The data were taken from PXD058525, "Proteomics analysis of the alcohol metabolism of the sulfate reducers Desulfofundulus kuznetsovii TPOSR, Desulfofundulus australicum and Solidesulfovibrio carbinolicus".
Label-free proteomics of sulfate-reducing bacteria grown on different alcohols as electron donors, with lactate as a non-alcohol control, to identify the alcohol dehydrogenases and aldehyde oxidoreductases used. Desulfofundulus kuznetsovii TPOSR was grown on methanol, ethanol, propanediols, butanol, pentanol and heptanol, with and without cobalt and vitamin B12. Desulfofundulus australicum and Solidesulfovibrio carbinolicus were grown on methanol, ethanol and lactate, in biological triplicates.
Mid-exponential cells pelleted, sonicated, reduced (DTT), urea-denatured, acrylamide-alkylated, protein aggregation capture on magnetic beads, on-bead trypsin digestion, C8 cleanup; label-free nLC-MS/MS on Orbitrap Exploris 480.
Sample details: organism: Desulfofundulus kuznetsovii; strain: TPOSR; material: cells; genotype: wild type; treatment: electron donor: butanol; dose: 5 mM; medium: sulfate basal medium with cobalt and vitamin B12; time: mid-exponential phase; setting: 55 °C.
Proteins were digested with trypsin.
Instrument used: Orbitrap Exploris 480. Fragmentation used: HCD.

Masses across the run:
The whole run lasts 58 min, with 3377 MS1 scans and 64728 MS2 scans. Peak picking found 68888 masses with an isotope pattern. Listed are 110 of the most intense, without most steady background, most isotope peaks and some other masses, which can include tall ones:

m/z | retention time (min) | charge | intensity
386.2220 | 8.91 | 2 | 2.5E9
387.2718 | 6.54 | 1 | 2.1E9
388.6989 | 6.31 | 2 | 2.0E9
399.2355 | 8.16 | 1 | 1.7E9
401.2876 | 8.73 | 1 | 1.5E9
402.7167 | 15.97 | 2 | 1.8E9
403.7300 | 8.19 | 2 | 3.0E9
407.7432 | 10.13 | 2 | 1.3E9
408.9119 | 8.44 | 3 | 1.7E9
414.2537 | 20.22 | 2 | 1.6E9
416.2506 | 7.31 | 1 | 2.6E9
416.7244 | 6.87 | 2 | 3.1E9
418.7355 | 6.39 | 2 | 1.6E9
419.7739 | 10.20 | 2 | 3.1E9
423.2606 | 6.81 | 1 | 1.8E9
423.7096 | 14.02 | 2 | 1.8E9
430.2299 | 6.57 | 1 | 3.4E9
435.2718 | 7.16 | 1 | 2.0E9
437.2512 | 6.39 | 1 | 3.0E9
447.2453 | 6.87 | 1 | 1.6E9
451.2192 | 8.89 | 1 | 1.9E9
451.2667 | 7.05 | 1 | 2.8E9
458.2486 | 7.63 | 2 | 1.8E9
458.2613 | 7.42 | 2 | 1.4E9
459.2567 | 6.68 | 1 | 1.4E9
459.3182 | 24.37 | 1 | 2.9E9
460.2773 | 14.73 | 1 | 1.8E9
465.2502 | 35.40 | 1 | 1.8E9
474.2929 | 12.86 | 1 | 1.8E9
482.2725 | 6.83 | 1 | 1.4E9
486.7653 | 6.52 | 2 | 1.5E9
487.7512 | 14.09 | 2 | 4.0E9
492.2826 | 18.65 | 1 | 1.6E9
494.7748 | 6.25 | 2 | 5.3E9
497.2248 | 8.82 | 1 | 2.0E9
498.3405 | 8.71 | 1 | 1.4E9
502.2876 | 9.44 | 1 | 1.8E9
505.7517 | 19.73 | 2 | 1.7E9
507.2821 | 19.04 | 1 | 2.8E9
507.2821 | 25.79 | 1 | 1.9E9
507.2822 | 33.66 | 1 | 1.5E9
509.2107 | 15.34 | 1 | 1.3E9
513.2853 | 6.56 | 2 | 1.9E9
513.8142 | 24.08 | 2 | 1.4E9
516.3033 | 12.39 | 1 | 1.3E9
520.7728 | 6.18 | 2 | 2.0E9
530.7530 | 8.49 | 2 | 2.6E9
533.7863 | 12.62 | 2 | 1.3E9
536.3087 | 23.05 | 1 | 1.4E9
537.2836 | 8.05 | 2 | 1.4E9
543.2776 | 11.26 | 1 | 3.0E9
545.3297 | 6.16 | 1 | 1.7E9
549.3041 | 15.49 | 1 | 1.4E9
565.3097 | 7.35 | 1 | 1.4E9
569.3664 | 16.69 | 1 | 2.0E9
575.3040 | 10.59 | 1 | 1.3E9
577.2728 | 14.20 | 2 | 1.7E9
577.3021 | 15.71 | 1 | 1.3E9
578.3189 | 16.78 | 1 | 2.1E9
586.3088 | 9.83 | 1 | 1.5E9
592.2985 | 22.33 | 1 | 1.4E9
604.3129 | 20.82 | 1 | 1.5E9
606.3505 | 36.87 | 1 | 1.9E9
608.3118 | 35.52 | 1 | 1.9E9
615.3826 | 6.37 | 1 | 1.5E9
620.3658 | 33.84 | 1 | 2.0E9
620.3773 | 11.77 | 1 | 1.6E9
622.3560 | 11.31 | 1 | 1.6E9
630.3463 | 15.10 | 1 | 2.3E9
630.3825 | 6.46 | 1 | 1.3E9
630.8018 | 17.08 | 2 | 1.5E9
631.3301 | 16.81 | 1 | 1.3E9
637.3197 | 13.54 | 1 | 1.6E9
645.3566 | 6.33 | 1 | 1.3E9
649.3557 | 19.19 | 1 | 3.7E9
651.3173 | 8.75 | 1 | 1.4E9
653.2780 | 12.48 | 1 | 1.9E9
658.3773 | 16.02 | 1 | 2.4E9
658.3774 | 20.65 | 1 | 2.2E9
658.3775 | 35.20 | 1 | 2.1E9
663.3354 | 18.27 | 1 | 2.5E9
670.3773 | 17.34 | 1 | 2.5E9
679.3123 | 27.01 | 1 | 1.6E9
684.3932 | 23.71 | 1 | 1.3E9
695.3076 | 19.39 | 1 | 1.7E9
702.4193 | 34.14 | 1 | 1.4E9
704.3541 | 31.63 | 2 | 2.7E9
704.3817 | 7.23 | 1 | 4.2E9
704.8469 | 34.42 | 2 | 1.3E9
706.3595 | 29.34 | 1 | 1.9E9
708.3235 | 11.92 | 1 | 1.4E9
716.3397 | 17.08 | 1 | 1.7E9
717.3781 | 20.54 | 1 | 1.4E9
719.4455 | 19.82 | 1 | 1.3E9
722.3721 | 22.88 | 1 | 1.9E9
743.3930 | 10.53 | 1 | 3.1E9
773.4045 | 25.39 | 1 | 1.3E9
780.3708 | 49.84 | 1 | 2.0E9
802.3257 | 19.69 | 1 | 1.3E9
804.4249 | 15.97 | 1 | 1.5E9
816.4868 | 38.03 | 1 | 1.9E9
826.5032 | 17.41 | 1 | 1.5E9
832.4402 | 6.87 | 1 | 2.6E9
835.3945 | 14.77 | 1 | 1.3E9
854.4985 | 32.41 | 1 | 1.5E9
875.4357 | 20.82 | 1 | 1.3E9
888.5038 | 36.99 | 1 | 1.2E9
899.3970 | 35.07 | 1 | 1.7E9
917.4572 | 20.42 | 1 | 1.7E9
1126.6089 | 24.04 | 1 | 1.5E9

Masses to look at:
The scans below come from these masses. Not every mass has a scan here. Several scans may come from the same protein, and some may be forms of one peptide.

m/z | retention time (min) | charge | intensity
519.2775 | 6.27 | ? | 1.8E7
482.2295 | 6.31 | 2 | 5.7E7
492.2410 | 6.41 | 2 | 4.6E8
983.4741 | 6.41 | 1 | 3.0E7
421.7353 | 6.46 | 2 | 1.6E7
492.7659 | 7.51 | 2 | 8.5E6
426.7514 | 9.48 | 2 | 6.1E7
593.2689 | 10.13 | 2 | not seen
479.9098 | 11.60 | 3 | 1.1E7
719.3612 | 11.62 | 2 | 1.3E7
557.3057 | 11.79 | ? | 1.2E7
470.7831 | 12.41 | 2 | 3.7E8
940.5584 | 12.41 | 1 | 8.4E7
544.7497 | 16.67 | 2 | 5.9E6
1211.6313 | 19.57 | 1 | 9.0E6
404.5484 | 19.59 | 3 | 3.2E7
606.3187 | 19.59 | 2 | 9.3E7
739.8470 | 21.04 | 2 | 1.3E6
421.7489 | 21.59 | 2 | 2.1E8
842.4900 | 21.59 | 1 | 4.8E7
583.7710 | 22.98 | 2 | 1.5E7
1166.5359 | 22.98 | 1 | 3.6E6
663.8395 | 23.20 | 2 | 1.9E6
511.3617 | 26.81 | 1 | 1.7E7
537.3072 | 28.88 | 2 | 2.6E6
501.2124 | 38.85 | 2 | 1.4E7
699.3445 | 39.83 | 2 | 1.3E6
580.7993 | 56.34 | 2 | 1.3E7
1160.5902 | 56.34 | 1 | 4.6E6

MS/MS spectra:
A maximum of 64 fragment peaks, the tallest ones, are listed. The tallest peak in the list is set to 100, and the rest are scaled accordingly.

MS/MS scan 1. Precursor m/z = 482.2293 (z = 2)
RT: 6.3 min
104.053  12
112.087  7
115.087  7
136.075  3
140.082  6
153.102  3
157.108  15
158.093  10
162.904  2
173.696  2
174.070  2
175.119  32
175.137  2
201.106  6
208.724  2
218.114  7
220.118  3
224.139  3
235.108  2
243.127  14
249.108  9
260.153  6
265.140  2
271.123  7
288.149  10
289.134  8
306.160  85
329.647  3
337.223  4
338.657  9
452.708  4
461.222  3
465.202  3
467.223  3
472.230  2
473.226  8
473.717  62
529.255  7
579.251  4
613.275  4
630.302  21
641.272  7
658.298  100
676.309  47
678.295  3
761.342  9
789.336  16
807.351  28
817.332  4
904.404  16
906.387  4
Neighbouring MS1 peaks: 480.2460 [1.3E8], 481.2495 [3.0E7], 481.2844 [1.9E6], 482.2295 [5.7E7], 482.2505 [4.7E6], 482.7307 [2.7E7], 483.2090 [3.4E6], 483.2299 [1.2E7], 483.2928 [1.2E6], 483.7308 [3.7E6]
Interpreted peaks: 104.05 immonium M; 112.09 immonium R-17; 157.11 y1-18; 158.09 y1-17; 175.12 y1; 260.15 a2; 271.12 b2-17; 288.15 b2; 289.13 y2-17; 306.16 y2; 329.65 b6^2; 338.66 y6^2; 472.23 b4; 473.23 prec-18^2; 473.72 prec-17^2; 529.26 b5; 579.25 y5; 630.30 a6; 641.27 b6-17; 658.30 b6; 676.31 y6; 761.34 a7; 789.34 b7; 807.35 y7
ID: RMPSGEMR, probability 0.99
Protein: Large ribosomal subunit protein uL2 (rplB, A0A1M6G831, Desulfofundulus thermosubterraneus)

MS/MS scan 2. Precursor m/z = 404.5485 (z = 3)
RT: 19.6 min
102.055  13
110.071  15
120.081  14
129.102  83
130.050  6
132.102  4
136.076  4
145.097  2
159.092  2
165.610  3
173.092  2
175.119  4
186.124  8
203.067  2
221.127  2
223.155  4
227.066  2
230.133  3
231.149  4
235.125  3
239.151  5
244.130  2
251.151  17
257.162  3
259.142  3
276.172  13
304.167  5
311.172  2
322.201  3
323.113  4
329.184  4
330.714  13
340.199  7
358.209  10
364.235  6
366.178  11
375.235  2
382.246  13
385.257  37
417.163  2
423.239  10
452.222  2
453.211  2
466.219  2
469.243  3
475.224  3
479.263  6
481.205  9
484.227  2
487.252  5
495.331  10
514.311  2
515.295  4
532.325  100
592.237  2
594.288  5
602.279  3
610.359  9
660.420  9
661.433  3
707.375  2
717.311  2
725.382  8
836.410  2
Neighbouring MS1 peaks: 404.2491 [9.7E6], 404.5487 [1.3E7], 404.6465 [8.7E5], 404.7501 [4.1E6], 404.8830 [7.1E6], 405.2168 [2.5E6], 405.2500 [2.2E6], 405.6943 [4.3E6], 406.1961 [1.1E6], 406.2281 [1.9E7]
Interpreted peaks: 102.06 immonium E; 110.07 immonium H; 120.08 b3-18^2; 132.10 y1; 186.12 b2; 235.13 b5-18^2; 239.15 b3-18; 244.13 b5^2; 257.16 b3; 340.20 b4-18; 358.21 b4; 364.24 y3-18; 366.18 int(DLH); 382.25 y3; 417.16 int(ATED); 469.24 b5-18; 475.22 b9-18^2; 479.26 int(DLHL); 481.21 int(DDLH); 484.23 b9^2; 487.25 b5; 495.33 y4; 602.28 b6; 610.36 y5; 707.38 y6-18; 717.31 b7; 725.38 y6; 836.41 y7-18
ID: GKATEDDLHLL, probability 0.99
Protein: NADH-quinone oxidoreductase subunit F (SAMN02745218_01106, A0A1M4XJ69, Desulfofundulus australicus)

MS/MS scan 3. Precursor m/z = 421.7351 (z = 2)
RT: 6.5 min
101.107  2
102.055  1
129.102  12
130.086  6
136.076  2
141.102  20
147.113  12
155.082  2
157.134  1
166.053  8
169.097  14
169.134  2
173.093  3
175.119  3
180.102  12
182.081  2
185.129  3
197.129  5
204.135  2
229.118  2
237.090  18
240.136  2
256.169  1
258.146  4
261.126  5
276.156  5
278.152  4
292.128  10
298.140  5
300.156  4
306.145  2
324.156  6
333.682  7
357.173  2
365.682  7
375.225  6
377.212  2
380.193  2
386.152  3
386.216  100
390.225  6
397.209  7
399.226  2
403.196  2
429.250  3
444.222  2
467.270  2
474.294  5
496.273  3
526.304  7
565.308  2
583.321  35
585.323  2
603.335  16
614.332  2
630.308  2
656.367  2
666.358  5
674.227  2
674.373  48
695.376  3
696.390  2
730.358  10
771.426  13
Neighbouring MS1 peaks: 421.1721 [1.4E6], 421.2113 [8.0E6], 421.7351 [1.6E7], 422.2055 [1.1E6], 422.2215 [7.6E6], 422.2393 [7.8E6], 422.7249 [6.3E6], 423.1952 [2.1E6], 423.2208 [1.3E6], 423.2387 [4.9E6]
Interpreted peaks: 101.11 immonium K; 102.06 immonium E; 129.10 y1-18; 130.09 y1-17; 141.10 a2; 147.11 y1; 169.10 b2; 229.12 int(EV); 240.14 b3; 258.15 y2-18; 276.16 y2; 298.14 int(PAE); 300.16 int(AEV); 375.23 y3; 377.21 y7-18^2; 386.22 y7^2; 397.21 int(PAEV); 399.23 int(AEVV); 474.29 y4; 585.32 y5-18; 603.34 y5; 656.37 y6-18; 674.37 y6; 771.43 y7
ID: APAEVVEK, probability 0.99
Protein: Valine--tRNA ligase (valS, A0A1M6FKP0, Desulfofundulus thermosubterraneus)

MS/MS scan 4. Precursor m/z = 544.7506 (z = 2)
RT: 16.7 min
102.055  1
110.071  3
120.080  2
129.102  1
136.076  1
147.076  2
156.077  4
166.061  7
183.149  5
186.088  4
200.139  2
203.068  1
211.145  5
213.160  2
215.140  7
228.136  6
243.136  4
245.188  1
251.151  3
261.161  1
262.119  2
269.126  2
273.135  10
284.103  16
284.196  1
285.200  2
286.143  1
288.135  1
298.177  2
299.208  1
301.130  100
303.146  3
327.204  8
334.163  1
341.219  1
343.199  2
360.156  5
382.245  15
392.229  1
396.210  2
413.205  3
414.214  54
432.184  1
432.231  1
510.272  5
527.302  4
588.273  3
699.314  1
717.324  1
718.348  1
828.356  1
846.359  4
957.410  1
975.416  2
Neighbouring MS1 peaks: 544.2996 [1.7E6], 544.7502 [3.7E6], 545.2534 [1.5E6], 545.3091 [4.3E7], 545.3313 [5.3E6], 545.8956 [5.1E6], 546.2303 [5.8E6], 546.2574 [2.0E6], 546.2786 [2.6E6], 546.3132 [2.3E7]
Interpreted peaks: 102.06 immonium E; 110.07 immonium H; 120.08 immonium F; 156.08 y1; 215.14 a2; 243.14 b2; 303.15 y2; 432.18 y3; 588.27 y5; 699.31 y6-18; 717.32 y6; 828.36 y7-18; 846.36 y7; 957.41 y8-18; 975.42 y8
ID: LEEEGVEFH, probability 0.90
Protein: NADPH-dependent 2,4-dienoyl-CoA reductase, sulfur reductase (SAMN02745219_01747, A0A1M6GIJ0, Desulfofundulus thermosubterraneus)

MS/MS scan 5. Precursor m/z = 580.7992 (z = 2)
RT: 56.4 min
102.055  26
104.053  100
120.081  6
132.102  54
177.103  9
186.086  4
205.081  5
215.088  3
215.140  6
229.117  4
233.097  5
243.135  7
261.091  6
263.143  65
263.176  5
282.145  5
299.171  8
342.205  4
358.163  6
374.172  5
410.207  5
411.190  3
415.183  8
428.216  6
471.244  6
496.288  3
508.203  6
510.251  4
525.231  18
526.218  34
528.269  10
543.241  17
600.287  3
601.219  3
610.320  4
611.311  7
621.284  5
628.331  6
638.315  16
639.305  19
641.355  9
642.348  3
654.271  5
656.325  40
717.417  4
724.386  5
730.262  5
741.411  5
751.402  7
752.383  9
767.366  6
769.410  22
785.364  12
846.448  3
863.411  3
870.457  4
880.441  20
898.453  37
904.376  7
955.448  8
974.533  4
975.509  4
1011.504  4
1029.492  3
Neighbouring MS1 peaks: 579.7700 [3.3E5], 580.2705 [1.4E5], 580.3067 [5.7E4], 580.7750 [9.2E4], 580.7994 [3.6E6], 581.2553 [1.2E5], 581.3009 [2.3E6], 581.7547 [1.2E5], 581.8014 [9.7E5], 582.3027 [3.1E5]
Interpreted peaks: 102.06 immonium E; 104.05 immonium M; 132.10 y1; 186.09 b2; 215.14 int(LE-28); 229.12 int(DL); 233.10 int(EM-28); 243.14 int(LE); 261.09 int(EM); 263.14 y2; 282.15 b3-17; 299.17 b3; 342.21 int(DLL); 358.16 int(LED); 374.17 y3-18; 410.21 b4-18; 411.19 b4-17; 415.18 int(GLED); 428.22 b4; 471.24 int(LEDL); 525.23 b5-18; 526.22 b5-17; 543.24 b5; 628.33 a6; 638.32 b6-18; 639.31 b6-17; 656.33 b6; 741.41 a7; 751.40 b7-18; 752.38 b7-17; 769.41 b7; 870.46 a8; 880.44 b8-18; 898.45 b8; 975.51 y8; 1029.49 b9
ID: QGLEDLLEMI, probability 0.95
Protein: Translation initiation factor IF-2 (infB, A0A1M6B4N7, Desulfofundulus thermosubterraneus)

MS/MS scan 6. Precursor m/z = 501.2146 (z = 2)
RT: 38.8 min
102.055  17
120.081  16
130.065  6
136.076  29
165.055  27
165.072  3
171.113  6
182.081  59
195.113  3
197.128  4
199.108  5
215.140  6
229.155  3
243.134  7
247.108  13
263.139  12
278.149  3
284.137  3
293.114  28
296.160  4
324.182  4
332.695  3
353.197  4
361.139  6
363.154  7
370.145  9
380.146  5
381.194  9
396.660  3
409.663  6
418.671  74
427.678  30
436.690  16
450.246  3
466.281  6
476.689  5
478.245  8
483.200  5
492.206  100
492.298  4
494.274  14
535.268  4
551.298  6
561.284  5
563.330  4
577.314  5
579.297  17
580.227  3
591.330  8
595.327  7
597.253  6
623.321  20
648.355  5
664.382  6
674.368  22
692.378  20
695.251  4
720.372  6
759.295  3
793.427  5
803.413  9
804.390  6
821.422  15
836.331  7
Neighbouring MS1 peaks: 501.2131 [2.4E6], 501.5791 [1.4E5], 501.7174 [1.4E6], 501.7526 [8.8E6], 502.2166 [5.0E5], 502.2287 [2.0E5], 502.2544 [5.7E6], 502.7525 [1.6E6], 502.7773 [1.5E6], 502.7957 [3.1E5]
Interpreted peaks: no assignments
ID: not identified

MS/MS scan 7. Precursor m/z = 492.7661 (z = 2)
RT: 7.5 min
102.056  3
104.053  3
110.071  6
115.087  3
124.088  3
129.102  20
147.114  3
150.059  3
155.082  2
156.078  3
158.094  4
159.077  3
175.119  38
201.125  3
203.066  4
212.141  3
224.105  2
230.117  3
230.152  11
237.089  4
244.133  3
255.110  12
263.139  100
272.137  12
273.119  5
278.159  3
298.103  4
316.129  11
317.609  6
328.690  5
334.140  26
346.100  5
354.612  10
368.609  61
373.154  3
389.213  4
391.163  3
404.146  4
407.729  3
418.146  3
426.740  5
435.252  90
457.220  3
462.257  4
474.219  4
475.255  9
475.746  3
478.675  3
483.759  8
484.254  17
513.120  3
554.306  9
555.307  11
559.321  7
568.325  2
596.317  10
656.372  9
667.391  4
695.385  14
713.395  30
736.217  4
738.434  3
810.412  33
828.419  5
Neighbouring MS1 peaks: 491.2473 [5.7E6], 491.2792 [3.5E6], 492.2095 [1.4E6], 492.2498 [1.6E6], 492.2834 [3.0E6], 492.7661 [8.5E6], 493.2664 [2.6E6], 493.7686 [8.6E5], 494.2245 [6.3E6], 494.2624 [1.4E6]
Interpreted peaks: 155.08 int(GP); 158.09 y1-17; 175.12 y1; 255.11 b2-17; 272.14 b2; 273.12 y2-17; 328.69 y6^2; 389.21 y3; 426.74 y8-17^2; 435.25 y8^2; 483.76 prec-18^2; 484.25 prec-17^2; 559.32 y5; 568.33 a6; 596.32 b6; 656.37 y6; 667.39 a7; 695.39 b7; 713.40 y7; 810.41 b8
ID: DRGPGLVDR, probability 0.99
Protein: Translation initiation factor IF-2 (infB, A0A1M6B4N7, Desulfofundulus thermosubterraneus)

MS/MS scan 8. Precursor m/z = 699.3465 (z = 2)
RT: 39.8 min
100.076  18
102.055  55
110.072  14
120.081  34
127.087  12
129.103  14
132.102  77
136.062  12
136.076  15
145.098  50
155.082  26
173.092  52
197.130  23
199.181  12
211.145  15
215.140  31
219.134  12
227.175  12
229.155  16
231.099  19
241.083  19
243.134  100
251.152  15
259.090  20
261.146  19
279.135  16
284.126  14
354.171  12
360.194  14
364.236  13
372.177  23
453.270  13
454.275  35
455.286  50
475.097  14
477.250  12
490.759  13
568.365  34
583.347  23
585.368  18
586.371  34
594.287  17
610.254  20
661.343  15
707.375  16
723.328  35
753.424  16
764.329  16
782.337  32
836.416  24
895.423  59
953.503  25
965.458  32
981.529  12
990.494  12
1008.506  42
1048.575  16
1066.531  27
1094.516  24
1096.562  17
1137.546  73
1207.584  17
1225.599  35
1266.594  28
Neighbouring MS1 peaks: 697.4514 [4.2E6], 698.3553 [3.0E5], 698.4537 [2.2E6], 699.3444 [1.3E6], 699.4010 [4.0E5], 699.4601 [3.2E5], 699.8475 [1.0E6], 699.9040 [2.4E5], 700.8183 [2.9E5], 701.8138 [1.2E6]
Interpreted peaks: 102.06 immonium E; 110.07 immonium H; 132.10 y1; 145.10 a2; 155.08 b2-18; 173.09 b2; 199.18 int(LL-28); 227.18 int(LL); 231.10 int(TE); 243.13 y2-18; 251.15 int(LH); 261.15 y2; 284.13 b3-18; 364.24 int(LHL); 372.18 y3-18; 753.42 y6; 764.33 b7-18; 782.34 b7; 895.42 b8; 981.53 y8; 990.49 b9-18; 1008.51 b9; 1096.56 y9; 1137.55 b10; 1207.58 y10-18; 1225.60 y10; 1266.59 b11
ID: ATEDDLHLLEEL, probability 0.99
Protein: NADH-quinone oxidoreductase subunit F (SAMN02745218_01106, A0A1M4XJ69, Desulfofundulus australicus)

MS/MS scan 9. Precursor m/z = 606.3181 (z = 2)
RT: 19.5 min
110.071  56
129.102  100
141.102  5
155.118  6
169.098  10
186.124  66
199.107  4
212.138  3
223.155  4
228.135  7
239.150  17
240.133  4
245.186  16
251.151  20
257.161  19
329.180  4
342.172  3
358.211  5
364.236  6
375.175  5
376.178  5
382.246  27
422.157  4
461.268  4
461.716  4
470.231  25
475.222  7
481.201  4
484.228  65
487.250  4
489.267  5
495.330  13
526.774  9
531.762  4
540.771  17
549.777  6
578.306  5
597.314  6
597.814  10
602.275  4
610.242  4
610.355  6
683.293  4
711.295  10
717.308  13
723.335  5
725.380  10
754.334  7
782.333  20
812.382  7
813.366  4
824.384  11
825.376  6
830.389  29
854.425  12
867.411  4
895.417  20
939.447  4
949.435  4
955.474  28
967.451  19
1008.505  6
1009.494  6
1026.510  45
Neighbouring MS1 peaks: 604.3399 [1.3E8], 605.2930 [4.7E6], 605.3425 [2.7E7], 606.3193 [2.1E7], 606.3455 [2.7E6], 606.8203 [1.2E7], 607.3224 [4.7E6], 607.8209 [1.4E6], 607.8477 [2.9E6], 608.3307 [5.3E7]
Same neutral mass as scan 2, at another charge and at about the same time. Shared peaks include that scan's b5, b6, b7, b9^2, y3, y4, y5 and y6.
Interpreted peaks: 110.07 immonium H; 169.10 b2-17; 186.12 b2; 223.16 int(LH-28); 239.15 b3-18; 240.13 b3-17; 245.19 y2; 251.15 int(LH); 257.16 b3; 358.21 b4; 364.24 y3-18; 382.25 y3; 475.22 b9-18^2; 481.20 int(DDLH); 484.23 b9^2; 487.25 b5; 495.33 y4; 531.76 b10-18^2; 540.77 b10^2; 597.31 prec-18^2; 602.28 b6; 610.36 y5; 717.31 b7; 725.38 y6; 812.38 b8-18; 813.37 b8-17; 830.39 b8; 854.43 y7; 939.45 a9; 949.44 b9-18; 955.47 y8; 967.45 b9; 1008.51 y9-18; 1026.51 y9
ID: GKATEDDLHLL, probability 0.99
Protein: NADH-quinone oxidoreductase subunit F (SAMN02745218_01106, A0A1M4XJ69, Desulfofundulus australicus)

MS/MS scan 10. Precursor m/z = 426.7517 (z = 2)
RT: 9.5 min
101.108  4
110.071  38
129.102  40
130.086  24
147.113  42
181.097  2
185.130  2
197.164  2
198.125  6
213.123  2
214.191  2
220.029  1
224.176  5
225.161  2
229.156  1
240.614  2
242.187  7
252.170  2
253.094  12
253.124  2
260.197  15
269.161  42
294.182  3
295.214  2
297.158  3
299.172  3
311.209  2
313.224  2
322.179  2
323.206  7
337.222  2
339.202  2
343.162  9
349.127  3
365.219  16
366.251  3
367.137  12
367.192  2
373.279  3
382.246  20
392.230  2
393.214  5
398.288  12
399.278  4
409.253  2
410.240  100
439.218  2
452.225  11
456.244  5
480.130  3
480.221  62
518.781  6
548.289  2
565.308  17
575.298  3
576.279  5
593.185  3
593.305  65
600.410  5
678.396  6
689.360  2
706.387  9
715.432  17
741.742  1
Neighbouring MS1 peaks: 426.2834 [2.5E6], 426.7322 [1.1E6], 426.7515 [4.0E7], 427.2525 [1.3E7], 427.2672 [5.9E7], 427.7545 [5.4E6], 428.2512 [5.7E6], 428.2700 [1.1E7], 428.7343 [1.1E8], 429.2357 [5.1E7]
Interpreted peaks: 101.11 immonium K; 110.07 immonium H; 129.10 y1-18; 130.09 y1-17; 147.11 y1; 240.61 b4^2; 242.19 y2-18; 253.09 b2; 260.20 y2; 297.16 b5^2; 343.16 int(DNL); 349.13 b3-18; 367.14 b3; 373.28 y3; 452.23 a4; 456.24 int(DNLL); 480.22 b4; 565.31 a5; 575.30 b5-18; 576.28 b5-17; 593.31 b5; 600.41 y5; 678.40 a6; 689.36 b6-17; 706.39 b6; 715.43 y6
ID: HDNLLIK, probability 0.99
Protein: NADPH-dependent 2,4-dienoyl-CoA reductase, sulfur reductase (SAMN02745219_01747, A0A1M6GIJ0, Desulfofundulus thermosubterraneus)

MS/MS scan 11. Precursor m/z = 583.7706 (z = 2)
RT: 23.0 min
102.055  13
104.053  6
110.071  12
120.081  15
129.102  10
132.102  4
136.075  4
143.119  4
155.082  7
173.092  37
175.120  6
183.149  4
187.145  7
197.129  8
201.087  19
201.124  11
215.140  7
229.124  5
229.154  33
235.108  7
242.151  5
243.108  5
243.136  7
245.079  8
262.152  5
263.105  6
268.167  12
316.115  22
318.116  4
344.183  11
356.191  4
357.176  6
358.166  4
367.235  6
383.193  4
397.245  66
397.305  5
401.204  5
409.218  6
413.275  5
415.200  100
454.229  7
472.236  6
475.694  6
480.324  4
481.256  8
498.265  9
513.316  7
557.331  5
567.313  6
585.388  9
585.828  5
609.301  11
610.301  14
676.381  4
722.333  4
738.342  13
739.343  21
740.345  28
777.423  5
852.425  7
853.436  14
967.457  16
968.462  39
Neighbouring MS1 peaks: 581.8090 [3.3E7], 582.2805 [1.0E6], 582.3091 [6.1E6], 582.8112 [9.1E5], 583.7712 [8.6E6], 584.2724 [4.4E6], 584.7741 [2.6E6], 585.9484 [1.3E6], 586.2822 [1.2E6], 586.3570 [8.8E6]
Interpreted peaks: 102.06 immonium E; 120.08 immonium F; 173.09 a2; 175.12 y1; 201.09 b2; 262.15 y2; 316.12 b3; 409.22 y3; 609.30 y5; 738.34 y6
ID: AEDLEEAFSR, probability 0.99
Protein: RNA recognition motif. (A.k.a. RRM, RBD, or RNP domain) (SAMN02745219_01467, A0A1M6FHD8, Desulfofundulus thermosubterraneus)

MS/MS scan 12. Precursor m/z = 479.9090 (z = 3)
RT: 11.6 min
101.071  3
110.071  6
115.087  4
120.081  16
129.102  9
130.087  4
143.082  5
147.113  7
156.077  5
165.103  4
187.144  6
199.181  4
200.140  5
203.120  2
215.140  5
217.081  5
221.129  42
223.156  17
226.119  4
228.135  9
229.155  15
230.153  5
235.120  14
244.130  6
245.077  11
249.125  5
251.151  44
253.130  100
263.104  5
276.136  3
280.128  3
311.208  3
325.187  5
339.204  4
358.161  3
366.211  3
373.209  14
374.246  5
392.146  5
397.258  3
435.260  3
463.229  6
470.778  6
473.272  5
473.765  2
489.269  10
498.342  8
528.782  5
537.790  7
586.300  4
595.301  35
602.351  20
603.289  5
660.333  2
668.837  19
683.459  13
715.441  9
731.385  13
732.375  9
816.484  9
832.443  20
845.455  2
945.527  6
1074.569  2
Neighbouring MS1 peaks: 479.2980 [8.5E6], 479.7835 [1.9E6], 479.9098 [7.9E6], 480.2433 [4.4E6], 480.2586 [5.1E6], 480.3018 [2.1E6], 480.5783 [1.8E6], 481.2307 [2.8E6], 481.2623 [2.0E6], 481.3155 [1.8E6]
Interpreted peaks: 120.08 immonium F; 129.10 y1-18; 130.09 y1-17; 147.11 y1; 221.13 a2; 249.13 b2; 358.16 int(DEI); 373.21 y3; 392.15 int(FDE); 473.27 y8^2; 528.78 y9-18^2; 537.79 y9^2; 586.30 y10-18^2; 595.30 y10^2; 668.84 y11^2; 832.44 y7; 945.53 y8; 1074.57 y9
ID: TFDEITKTEPEK, probability 0.99
Protein: Large ribosomal subunit protein uL2 (rplB, A0A1M6G831, Desulfofundulus thermosubterraneus)

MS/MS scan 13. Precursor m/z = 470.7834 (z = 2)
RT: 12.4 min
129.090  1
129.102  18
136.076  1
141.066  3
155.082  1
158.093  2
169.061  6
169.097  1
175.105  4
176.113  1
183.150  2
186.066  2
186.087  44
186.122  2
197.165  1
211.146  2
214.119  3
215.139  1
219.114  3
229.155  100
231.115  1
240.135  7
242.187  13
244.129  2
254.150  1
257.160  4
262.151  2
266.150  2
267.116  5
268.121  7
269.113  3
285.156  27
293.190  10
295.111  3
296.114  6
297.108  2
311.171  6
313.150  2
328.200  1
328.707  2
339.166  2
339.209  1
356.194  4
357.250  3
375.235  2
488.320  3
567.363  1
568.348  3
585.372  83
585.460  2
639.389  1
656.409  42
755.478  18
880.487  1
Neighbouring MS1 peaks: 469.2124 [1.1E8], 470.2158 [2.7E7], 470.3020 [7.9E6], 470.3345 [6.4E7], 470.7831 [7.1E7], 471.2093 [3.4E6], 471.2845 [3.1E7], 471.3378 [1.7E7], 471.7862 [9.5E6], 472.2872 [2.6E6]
Interpreted peaks: 158.09 a2; 169.06 b2-17; 169.10 int(AP); 183.15 int(PI-28); 186.09 b2; 186.12 int(NV-28); 211.15 int(PI); 214.12 int(NV); 257.16 a3; 262.15 y2; 285.16 b3; 293.19 y5^2; 328.20 a4; 328.71 y6^2; 339.17 b4-17; 356.19 b4; 375.24 y3; 488.32 y4; 567.36 y5-18; 568.35 y5-17; 585.37 y5; 639.39 y6-17; 656.41 y6; 755.48 y7
ID: ANVAPIISR, probability 0.99
Protein: NADH-quinone oxidoreductase subunit F (SAMN02745218_01106, A0A1M4XJ69, Desulfofundulus australicus)

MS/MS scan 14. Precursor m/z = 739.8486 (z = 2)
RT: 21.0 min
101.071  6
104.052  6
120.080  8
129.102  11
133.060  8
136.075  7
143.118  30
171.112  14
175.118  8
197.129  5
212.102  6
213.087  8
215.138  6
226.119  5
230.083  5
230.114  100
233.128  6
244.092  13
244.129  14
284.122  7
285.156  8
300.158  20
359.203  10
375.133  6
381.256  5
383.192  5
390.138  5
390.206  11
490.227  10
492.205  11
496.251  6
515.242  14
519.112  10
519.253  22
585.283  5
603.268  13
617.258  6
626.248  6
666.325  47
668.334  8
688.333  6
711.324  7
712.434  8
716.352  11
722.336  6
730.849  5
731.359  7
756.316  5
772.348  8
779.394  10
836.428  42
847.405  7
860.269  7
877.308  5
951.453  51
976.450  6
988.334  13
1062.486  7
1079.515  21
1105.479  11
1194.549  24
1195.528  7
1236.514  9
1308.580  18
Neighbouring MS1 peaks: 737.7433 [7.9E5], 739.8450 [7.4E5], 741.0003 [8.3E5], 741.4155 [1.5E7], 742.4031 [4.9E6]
Interpreted peaks: 101.07 immonium Q; 120.08 immonium F; 143.12 a2; 171.11 b2; 175.12 y1; 244.09 int(DQ); 285.16 b3; 390.21 y3; 519.25 y4; 626.25 b6-17; 666.33 y5; 711.32 y12^2; 730.85 prec-18^2; 779.39 y6; 836.43 y7; 951.45 y8; 1062.49 y9-17; 1079.52 y9; 1194.55 y10; 1308.58 y11
ID: GINDQDGIFENTR, probability 0.99
Protein: DUF7744 domain-containing protein (SAMN02745219_00714, A0A1M6CPV5, Desulfofundulus thermosubterraneus)

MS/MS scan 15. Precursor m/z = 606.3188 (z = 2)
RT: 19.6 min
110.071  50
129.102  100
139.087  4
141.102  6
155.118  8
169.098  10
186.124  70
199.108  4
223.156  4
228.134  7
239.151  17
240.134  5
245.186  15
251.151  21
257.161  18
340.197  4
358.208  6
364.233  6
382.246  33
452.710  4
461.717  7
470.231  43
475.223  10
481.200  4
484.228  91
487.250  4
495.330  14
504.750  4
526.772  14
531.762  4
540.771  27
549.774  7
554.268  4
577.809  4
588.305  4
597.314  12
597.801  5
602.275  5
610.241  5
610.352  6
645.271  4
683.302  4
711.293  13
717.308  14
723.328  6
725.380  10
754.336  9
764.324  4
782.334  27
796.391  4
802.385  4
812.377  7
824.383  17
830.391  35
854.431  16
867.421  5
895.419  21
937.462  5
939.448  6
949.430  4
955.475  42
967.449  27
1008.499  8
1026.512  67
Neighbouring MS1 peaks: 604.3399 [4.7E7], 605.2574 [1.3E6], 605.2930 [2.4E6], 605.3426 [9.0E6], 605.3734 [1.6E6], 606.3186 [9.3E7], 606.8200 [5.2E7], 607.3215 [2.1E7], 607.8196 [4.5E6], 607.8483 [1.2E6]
Same neutral mass as scan 2, at another charge and at about the same time. The peaks in common include that scan's b5, b6, b7, b9^2, y3, y4, y5 and y6.
Interpreted peaks: 110.07 immonium H; 169.10 b2-17; 186.12 b2; 223.16 int(LH-28); 239.15 b3-18; 240.13 b3-17; 245.19 y2; 251.15 int(LH); 257.16 b3; 340.20 b4-18; 358.21 b4; 364.23 y3-18; 382.25 y3; 470.23 b5-17; 475.22 b9-18^2; 484.23 b9^2; 487.25 b5; 495.33 y4; 504.75 y9-18^2; 531.76 b10-18^2; 540.77 b10^2; 577.81 y10^2; 597.31 prec-18^2; 597.80 prec-17^2; 602.28 b6; 610.35 y5; 717.31 b7; 725.38 y6; 812.38 b8-18; 830.39 b8; 854.43 y7; 937.46 y8-18; 939.45 a9; 949.43 b9-18; 955.48 y8; 967.45 b9; 1008.50 y9-18; 1026.51 y9
ID: GKATEDDLHLL, probability 0.99
Protein: NADH-quinone oxidoreductase subunit F (SAMN02745218_01106, A0A1M4XJ69, Desulfofundulus australicus)

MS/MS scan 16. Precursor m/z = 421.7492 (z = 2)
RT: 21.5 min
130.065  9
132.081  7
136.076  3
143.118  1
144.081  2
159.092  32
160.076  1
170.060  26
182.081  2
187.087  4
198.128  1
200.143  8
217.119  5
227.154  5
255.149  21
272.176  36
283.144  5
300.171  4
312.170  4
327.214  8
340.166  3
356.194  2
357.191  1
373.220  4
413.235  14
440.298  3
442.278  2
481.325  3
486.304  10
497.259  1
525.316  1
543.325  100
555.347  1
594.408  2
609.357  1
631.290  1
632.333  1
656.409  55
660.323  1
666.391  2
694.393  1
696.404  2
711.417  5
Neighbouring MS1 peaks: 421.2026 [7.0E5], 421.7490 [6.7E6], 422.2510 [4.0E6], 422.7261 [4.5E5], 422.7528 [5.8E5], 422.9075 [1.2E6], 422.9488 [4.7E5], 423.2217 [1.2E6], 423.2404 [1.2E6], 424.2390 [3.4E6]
Interpreted peaks: 159.09 immonium W; 217.12 y2; 272.18 a2; 300.17 b2; 327.21 int(GIR); 356.19 y3-17; 357.19 b3; 373.22 y3; 413.24 prec-17^2; 440.30 int(LGIR); 486.30 y4; 525.32 y5-18; 543.33 y5; 609.36 b5-17; 656.41 y6
ID: WLGIRPT, probability 0.99
Protein: Large ribosomal subunit protein uL2 (rplB, A0A1M6G831, Desulfofundulus thermosubterraneus)

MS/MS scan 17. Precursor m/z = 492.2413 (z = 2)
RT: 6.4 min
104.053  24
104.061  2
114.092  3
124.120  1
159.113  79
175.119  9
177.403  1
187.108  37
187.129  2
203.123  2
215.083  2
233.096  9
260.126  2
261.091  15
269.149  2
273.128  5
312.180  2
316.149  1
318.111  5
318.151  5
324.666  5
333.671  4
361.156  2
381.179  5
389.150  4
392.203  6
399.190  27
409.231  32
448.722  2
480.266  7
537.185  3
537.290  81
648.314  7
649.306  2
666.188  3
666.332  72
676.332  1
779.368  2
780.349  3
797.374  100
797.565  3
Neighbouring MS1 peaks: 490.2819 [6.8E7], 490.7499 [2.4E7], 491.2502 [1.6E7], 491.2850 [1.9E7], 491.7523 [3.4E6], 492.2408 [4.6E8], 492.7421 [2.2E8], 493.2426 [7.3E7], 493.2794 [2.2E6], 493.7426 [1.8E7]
Interpreted peaks: 104.05 immonium M; 159.11 a2; 175.12 y1; 187.11 b2; 233.10 int(ME-28); 261.09 int(ME); 269.15 y5^2; 312.18 y2; 318.11 int(MEG); 318.15 b3; 324.67 y6-18^2; 333.67 y6^2; 389.15 int(MEGA); 392.20 y3-17; 399.19 y7^2; 409.23 y3; 448.72 y8^2; 480.27 y4; 537.29 y5; 649.31 y6-17; 666.33 y6; 779.37 y7-18; 780.35 y7-17; 797.37 y7
ID: SVMEGAPHR, probability 0.99
Protein: NADH-quinone oxidoreductase subunit F (SAMN02745218_01106, A0A1M4XJ69, Desulfofundulus australicus)

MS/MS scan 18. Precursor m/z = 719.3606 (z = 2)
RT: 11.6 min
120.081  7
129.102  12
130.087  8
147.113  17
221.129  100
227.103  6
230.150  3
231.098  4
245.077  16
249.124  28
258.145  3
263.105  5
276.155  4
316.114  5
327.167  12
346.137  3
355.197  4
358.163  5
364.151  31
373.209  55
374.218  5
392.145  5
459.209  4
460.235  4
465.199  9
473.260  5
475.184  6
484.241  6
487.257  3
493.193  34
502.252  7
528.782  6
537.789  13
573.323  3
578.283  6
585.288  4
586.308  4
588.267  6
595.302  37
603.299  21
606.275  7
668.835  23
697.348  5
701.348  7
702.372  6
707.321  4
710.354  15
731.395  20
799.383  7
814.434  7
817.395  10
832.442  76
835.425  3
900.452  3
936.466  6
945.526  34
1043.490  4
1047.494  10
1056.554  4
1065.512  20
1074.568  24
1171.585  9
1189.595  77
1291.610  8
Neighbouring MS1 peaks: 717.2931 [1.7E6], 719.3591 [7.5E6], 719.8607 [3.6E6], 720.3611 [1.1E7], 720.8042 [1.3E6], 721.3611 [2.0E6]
Same neutral mass as scan 12, at another charge and at about the same time. Recurring here: scan 12's y1, y3, y7, y8, y9, y9^2, y10^2 and y11^2.
Interpreted peaks: 120.08 immonium F; 129.10 y1-18; 130.09 y1-17; 147.11 y1; 221.13 a2; 227.10 int(EP); 230.15 int(TK); 231.10 int(TE); 245.08 int(DE); 249.12 b2; 258.15 y2-18; 263.11 int(FD); 276.16 y2; 346.14 b3-18; 355.20 y3-18; 358.16 int(DEI); 364.15 b3; 373.21 y3; 392.15 int(FDE); 459.21 int(DEIT); 465.20 a4; 475.18 b4-18; 484.24 y4-18; 493.19 b4; 502.25 y4; 528.78 y9-18^2; 537.79 y9^2; 578.28 a5; 585.29 y5-18; 588.27 b5-18; 595.30 y10^2; 603.30 y5; 606.28 b5; 668.84 y11^2; 707.32 b6; 710.35 prec-18^2; 731.40 y6; 814.43 y7-18; 832.44 y7; 835.43 b7; 936.47 b8; 945.53 y8; 1047.49 b9-18; 1056.55 y9-18; 1065.51 b9; 1074.57 y9; 1171.59 y10-18; 1189.60 y10; 1291.61 b11
ID: TFDEITKTEPEK, probability 0.99
Protein: Large ribosomal subunit protein uL2 (rplB, A0A1M6G831, Desulfofundulus thermosubterraneus)

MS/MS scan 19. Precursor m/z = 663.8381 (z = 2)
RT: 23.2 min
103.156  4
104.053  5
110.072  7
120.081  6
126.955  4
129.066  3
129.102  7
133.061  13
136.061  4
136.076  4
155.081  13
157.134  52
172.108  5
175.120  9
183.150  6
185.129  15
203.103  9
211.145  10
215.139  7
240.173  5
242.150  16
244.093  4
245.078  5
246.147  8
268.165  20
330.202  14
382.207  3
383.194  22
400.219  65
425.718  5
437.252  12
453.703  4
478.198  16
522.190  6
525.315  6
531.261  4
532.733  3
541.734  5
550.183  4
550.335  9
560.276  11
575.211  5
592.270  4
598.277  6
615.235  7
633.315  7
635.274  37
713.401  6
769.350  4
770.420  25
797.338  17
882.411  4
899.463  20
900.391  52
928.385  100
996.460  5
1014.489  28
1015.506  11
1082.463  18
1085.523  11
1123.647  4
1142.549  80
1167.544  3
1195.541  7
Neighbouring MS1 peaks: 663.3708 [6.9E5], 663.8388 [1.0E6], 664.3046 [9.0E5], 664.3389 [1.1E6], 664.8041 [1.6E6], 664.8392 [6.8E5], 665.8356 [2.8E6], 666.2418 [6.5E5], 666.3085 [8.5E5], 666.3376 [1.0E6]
Interpreted peaks: 136.08 immonium Y; 157.13 a2; 175.12 y1; 185.13 b2; 242.15 b3; 244.09 int(GAD); 437.25 y3; 550.34 y4; 713.40 y5; 770.42 y6; 899.46 y7; 1014.49 y8; 1085.52 y9; 1142.55 y10
ID: AIGADEGYIYVR, probability 0.99
Protein: NADH-quinone oxidoreductase subunit F (SAMN02745218_01106, A0A1M4XJ69, Desulfofundulus australicus)

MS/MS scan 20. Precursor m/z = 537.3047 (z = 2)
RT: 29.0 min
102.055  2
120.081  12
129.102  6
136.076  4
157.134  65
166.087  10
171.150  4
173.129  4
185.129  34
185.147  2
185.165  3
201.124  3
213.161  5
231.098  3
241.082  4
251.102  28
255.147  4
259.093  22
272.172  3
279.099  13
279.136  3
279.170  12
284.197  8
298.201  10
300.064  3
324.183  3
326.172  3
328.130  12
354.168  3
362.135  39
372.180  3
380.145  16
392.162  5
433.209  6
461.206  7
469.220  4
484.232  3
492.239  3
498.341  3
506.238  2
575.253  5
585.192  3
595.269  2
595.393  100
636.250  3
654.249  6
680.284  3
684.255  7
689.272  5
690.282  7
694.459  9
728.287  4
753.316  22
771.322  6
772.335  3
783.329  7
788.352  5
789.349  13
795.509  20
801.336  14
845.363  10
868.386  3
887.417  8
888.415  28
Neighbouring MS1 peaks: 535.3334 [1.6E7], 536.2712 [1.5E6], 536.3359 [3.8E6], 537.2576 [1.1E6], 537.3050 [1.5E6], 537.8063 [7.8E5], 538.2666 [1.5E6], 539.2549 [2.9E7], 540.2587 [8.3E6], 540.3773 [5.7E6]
Interpreted peaks: 136.08 immonium Y; 251.10 a2; 255.15 y2-17; 272.17 y2; 279.10 b2; 298.20 y5^2; 362.14 b3-18; 380.15 b3; 461.21 b4-18; 498.34 y4; 595.39 y5; 694.46 y6; 795.51 y7
ID: DYTVPLLPR, probability 0.99
Protein: Queuine tRNA-ribosyltransferase (tgt, A0A1M6H7G1, Desulfofundulus thermosubterraneus)

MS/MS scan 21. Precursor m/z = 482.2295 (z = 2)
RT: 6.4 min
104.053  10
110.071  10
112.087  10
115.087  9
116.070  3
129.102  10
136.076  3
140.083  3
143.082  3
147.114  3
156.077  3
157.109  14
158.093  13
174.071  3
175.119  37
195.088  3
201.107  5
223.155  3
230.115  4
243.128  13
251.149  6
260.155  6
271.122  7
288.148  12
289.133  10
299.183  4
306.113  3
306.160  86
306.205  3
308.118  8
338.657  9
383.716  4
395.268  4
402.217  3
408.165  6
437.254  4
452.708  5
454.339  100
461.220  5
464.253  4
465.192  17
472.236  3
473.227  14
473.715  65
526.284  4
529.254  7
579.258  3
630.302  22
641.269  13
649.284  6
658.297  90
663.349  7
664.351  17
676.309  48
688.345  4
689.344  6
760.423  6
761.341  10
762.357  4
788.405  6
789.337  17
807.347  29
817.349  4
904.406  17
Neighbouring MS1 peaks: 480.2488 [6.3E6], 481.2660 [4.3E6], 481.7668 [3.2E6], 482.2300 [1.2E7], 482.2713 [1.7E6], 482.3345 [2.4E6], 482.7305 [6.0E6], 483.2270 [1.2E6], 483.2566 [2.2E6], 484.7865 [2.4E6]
The same precursor as scan 1 and at about the same time. The peaks in common include that scan's b6, b7, y1, y2, y5, y6, y6^2 and y7.
Interpreted peaks: 104.05 immonium M; 112.09 immonium R-17; 157.11 y1-18; 158.09 y1-17; 175.12 y1; 260.16 a2; 271.12 b2-17; 288.15 b2; 289.13 y2-17; 306.16 y2; 338.66 y6^2; 472.24 b4; 473.23 prec-18^2; 473.72 prec-17^2; 529.25 b5; 579.26 y5; 630.30 a6; 641.27 b6-17; 658.30 b6; 676.31 y6; 761.34 a7; 789.34 b7; 807.35 y7
ID: RMPSGEMR, probability 0.99
Protein: Large ribosomal subunit protein uL2 (rplB, A0A1M6G831, Desulfofundulus thermosubterraneus)

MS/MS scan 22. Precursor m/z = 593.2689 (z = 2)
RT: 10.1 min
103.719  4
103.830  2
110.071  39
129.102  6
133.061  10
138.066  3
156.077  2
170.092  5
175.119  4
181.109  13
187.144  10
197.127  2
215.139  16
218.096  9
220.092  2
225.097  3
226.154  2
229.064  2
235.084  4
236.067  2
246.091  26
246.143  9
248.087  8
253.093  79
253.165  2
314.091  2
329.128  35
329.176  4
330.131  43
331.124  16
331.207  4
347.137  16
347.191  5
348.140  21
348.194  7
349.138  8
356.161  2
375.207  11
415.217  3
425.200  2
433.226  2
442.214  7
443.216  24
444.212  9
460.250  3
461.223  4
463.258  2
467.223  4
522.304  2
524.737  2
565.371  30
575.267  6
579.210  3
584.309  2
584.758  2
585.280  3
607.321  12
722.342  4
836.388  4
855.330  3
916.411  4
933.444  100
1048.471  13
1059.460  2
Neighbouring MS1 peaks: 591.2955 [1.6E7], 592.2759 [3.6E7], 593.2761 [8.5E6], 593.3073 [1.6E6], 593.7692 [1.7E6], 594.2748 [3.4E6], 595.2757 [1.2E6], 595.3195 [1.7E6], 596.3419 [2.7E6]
Interpreted peaks: 110.07 immonium H; 175.12 y1; 225.10 a2; 235.08 b2-18; 253.09 b2; 331.21 y3; 460.25 y4; 467.22 y8^2; 524.74 y9^2; 579.21 b5; 584.76 prec-17^2; 607.32 y5; 722.34 y6; 836.39 y7; 855.33 b7; 916.41 y8-17; 933.44 y8; 1048.47 y9
ID: HDPNDFEVGR, probability 0.99
Protein: Valine--tRNA ligase (valS, A0A1M6FKP0, Desulfofundulus thermosubterraneus)

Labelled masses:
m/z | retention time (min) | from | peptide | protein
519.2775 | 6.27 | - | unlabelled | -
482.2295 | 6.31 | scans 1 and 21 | RMPSGEMR | rplB
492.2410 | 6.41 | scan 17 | SVMEGAPHR | NADH-quinone oxidoreductase subunit F (A0A1M4XJ69)
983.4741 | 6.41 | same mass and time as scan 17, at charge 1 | SVMEGAPHR | NADH-quinone oxidoreductase subunit F (A0A1M4XJ69)
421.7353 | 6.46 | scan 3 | APAEVVEK | valS
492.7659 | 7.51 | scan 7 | DRGPGLVDR | infB
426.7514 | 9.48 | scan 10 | HDNLLIK | NADPH-dependent 2,4-dienoyl-CoA reductase, sulfur reductase (A0A1M6GIJ0)
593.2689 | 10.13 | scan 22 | HDPNDFEVGR | valS
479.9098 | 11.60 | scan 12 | TFDEITKTEPEK | rplB
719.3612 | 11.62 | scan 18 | TFDEITKTEPEK | rplB
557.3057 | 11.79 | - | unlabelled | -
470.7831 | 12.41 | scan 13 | ANVAPIISR | NADH-quinone oxidoreductase subunit F (A0A1M4XJ69)
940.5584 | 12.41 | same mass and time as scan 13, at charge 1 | ANVAPIISR | NADH-quinone oxidoreductase subunit F (A0A1M4XJ69)
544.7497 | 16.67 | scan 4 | LEEEGVEFH | NADPH-dependent 2,4-dienoyl-CoA reductase, sulfur reductase (A0A1M6GIJ0)
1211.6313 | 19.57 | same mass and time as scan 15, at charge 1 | GKATEDDLHLL | NADH-quinone oxidoreductase subunit F (A0A1M4XJ69)
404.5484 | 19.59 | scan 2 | GKATEDDLHLL | NADH-quinone oxidoreductase subunit F (A0A1M4XJ69)
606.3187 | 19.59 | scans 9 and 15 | GKATEDDLHLL | NADH-quinone oxidoreductase subunit F (A0A1M4XJ69)
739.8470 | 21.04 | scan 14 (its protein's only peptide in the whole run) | GINDQDGIFENTR | DUF7744 domain-containing protein (A0A1M6CPV5) (rests on one peptide)
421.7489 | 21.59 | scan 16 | WLGIRPT | rplB
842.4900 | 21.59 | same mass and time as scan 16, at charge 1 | WLGIRPT | rplB
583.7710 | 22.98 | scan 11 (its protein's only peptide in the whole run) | AEDLEEAFSR | RNA recognition motif. (A.k.a. RRM, RBD, or RNP domain) (A0A1M6FHD8) (rests on one peptide)
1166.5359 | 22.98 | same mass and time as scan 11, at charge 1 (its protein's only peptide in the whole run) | AEDLEEAFSR | RNA recognition motif. (A.k.a. RRM, RBD, or RNP domain) (A0A1M6FHD8) (rests on one peptide)
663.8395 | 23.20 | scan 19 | AIGADEGYIYVR | NADH-quinone oxidoreductase subunit F (A0A1M4XJ69)
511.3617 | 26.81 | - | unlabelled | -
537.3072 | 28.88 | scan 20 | DYTVPLLPR | tgt
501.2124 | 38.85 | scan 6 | unlabelled | -
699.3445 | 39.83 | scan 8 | ATEDDLHLLEEL | NADH-quinone oxidoreductase subunit F (A0A1M4XJ69)
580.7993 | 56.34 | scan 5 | QGLEDLLEMI | infB
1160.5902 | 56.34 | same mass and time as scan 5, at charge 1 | QGLEDLLEMI | infB

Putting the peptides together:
- Scans 1, 12, 16, 18 and 21: 3 peptides of Large ribosomal subunit protein uL2 (rplB, A0A1M6G831, Desulfofundulus thermosubterraneus). These scans cover residues 20-31, 175-182 and 213-219 of its 274 residues.
- Scans 2, 8, 9, 13, 15, 17 and 19: 5 peptides of NADH-quinone oxidoreductase subunit F (SAMN02745218_01106, A0A1M4XJ69, Desulfofundulus australicus). These scans cover residues 236-244, 255-266, 356-364 and 507-520 of its 626 residues.
- Scans 3 and 22: 2 peptides of Valine--tRNA ligase (valS, A0A1M6FKP0, Desulfofundulus thermosubterraneus). These scans cover residues 279-288 and 850-857 of its 881 residues.
- Scans 4 and 10: 2 peptides of NADPH-dependent 2,4-dienoyl-CoA reductase, sulfur reductase (SAMN02745219_01747, A0A1M6GIJ0, Desulfofundulus thermosubterraneus). These scans cover residues 207-215 and 379-385 of its 559 residues.
- Scans 5 and 7: 2 peptides of Translation initiation factor IF-2 (infB, A0A1M6B4N7, Desulfofundulus thermosubterraneus). These scans cover residues 106-114 and 499-508 of its 851 residues.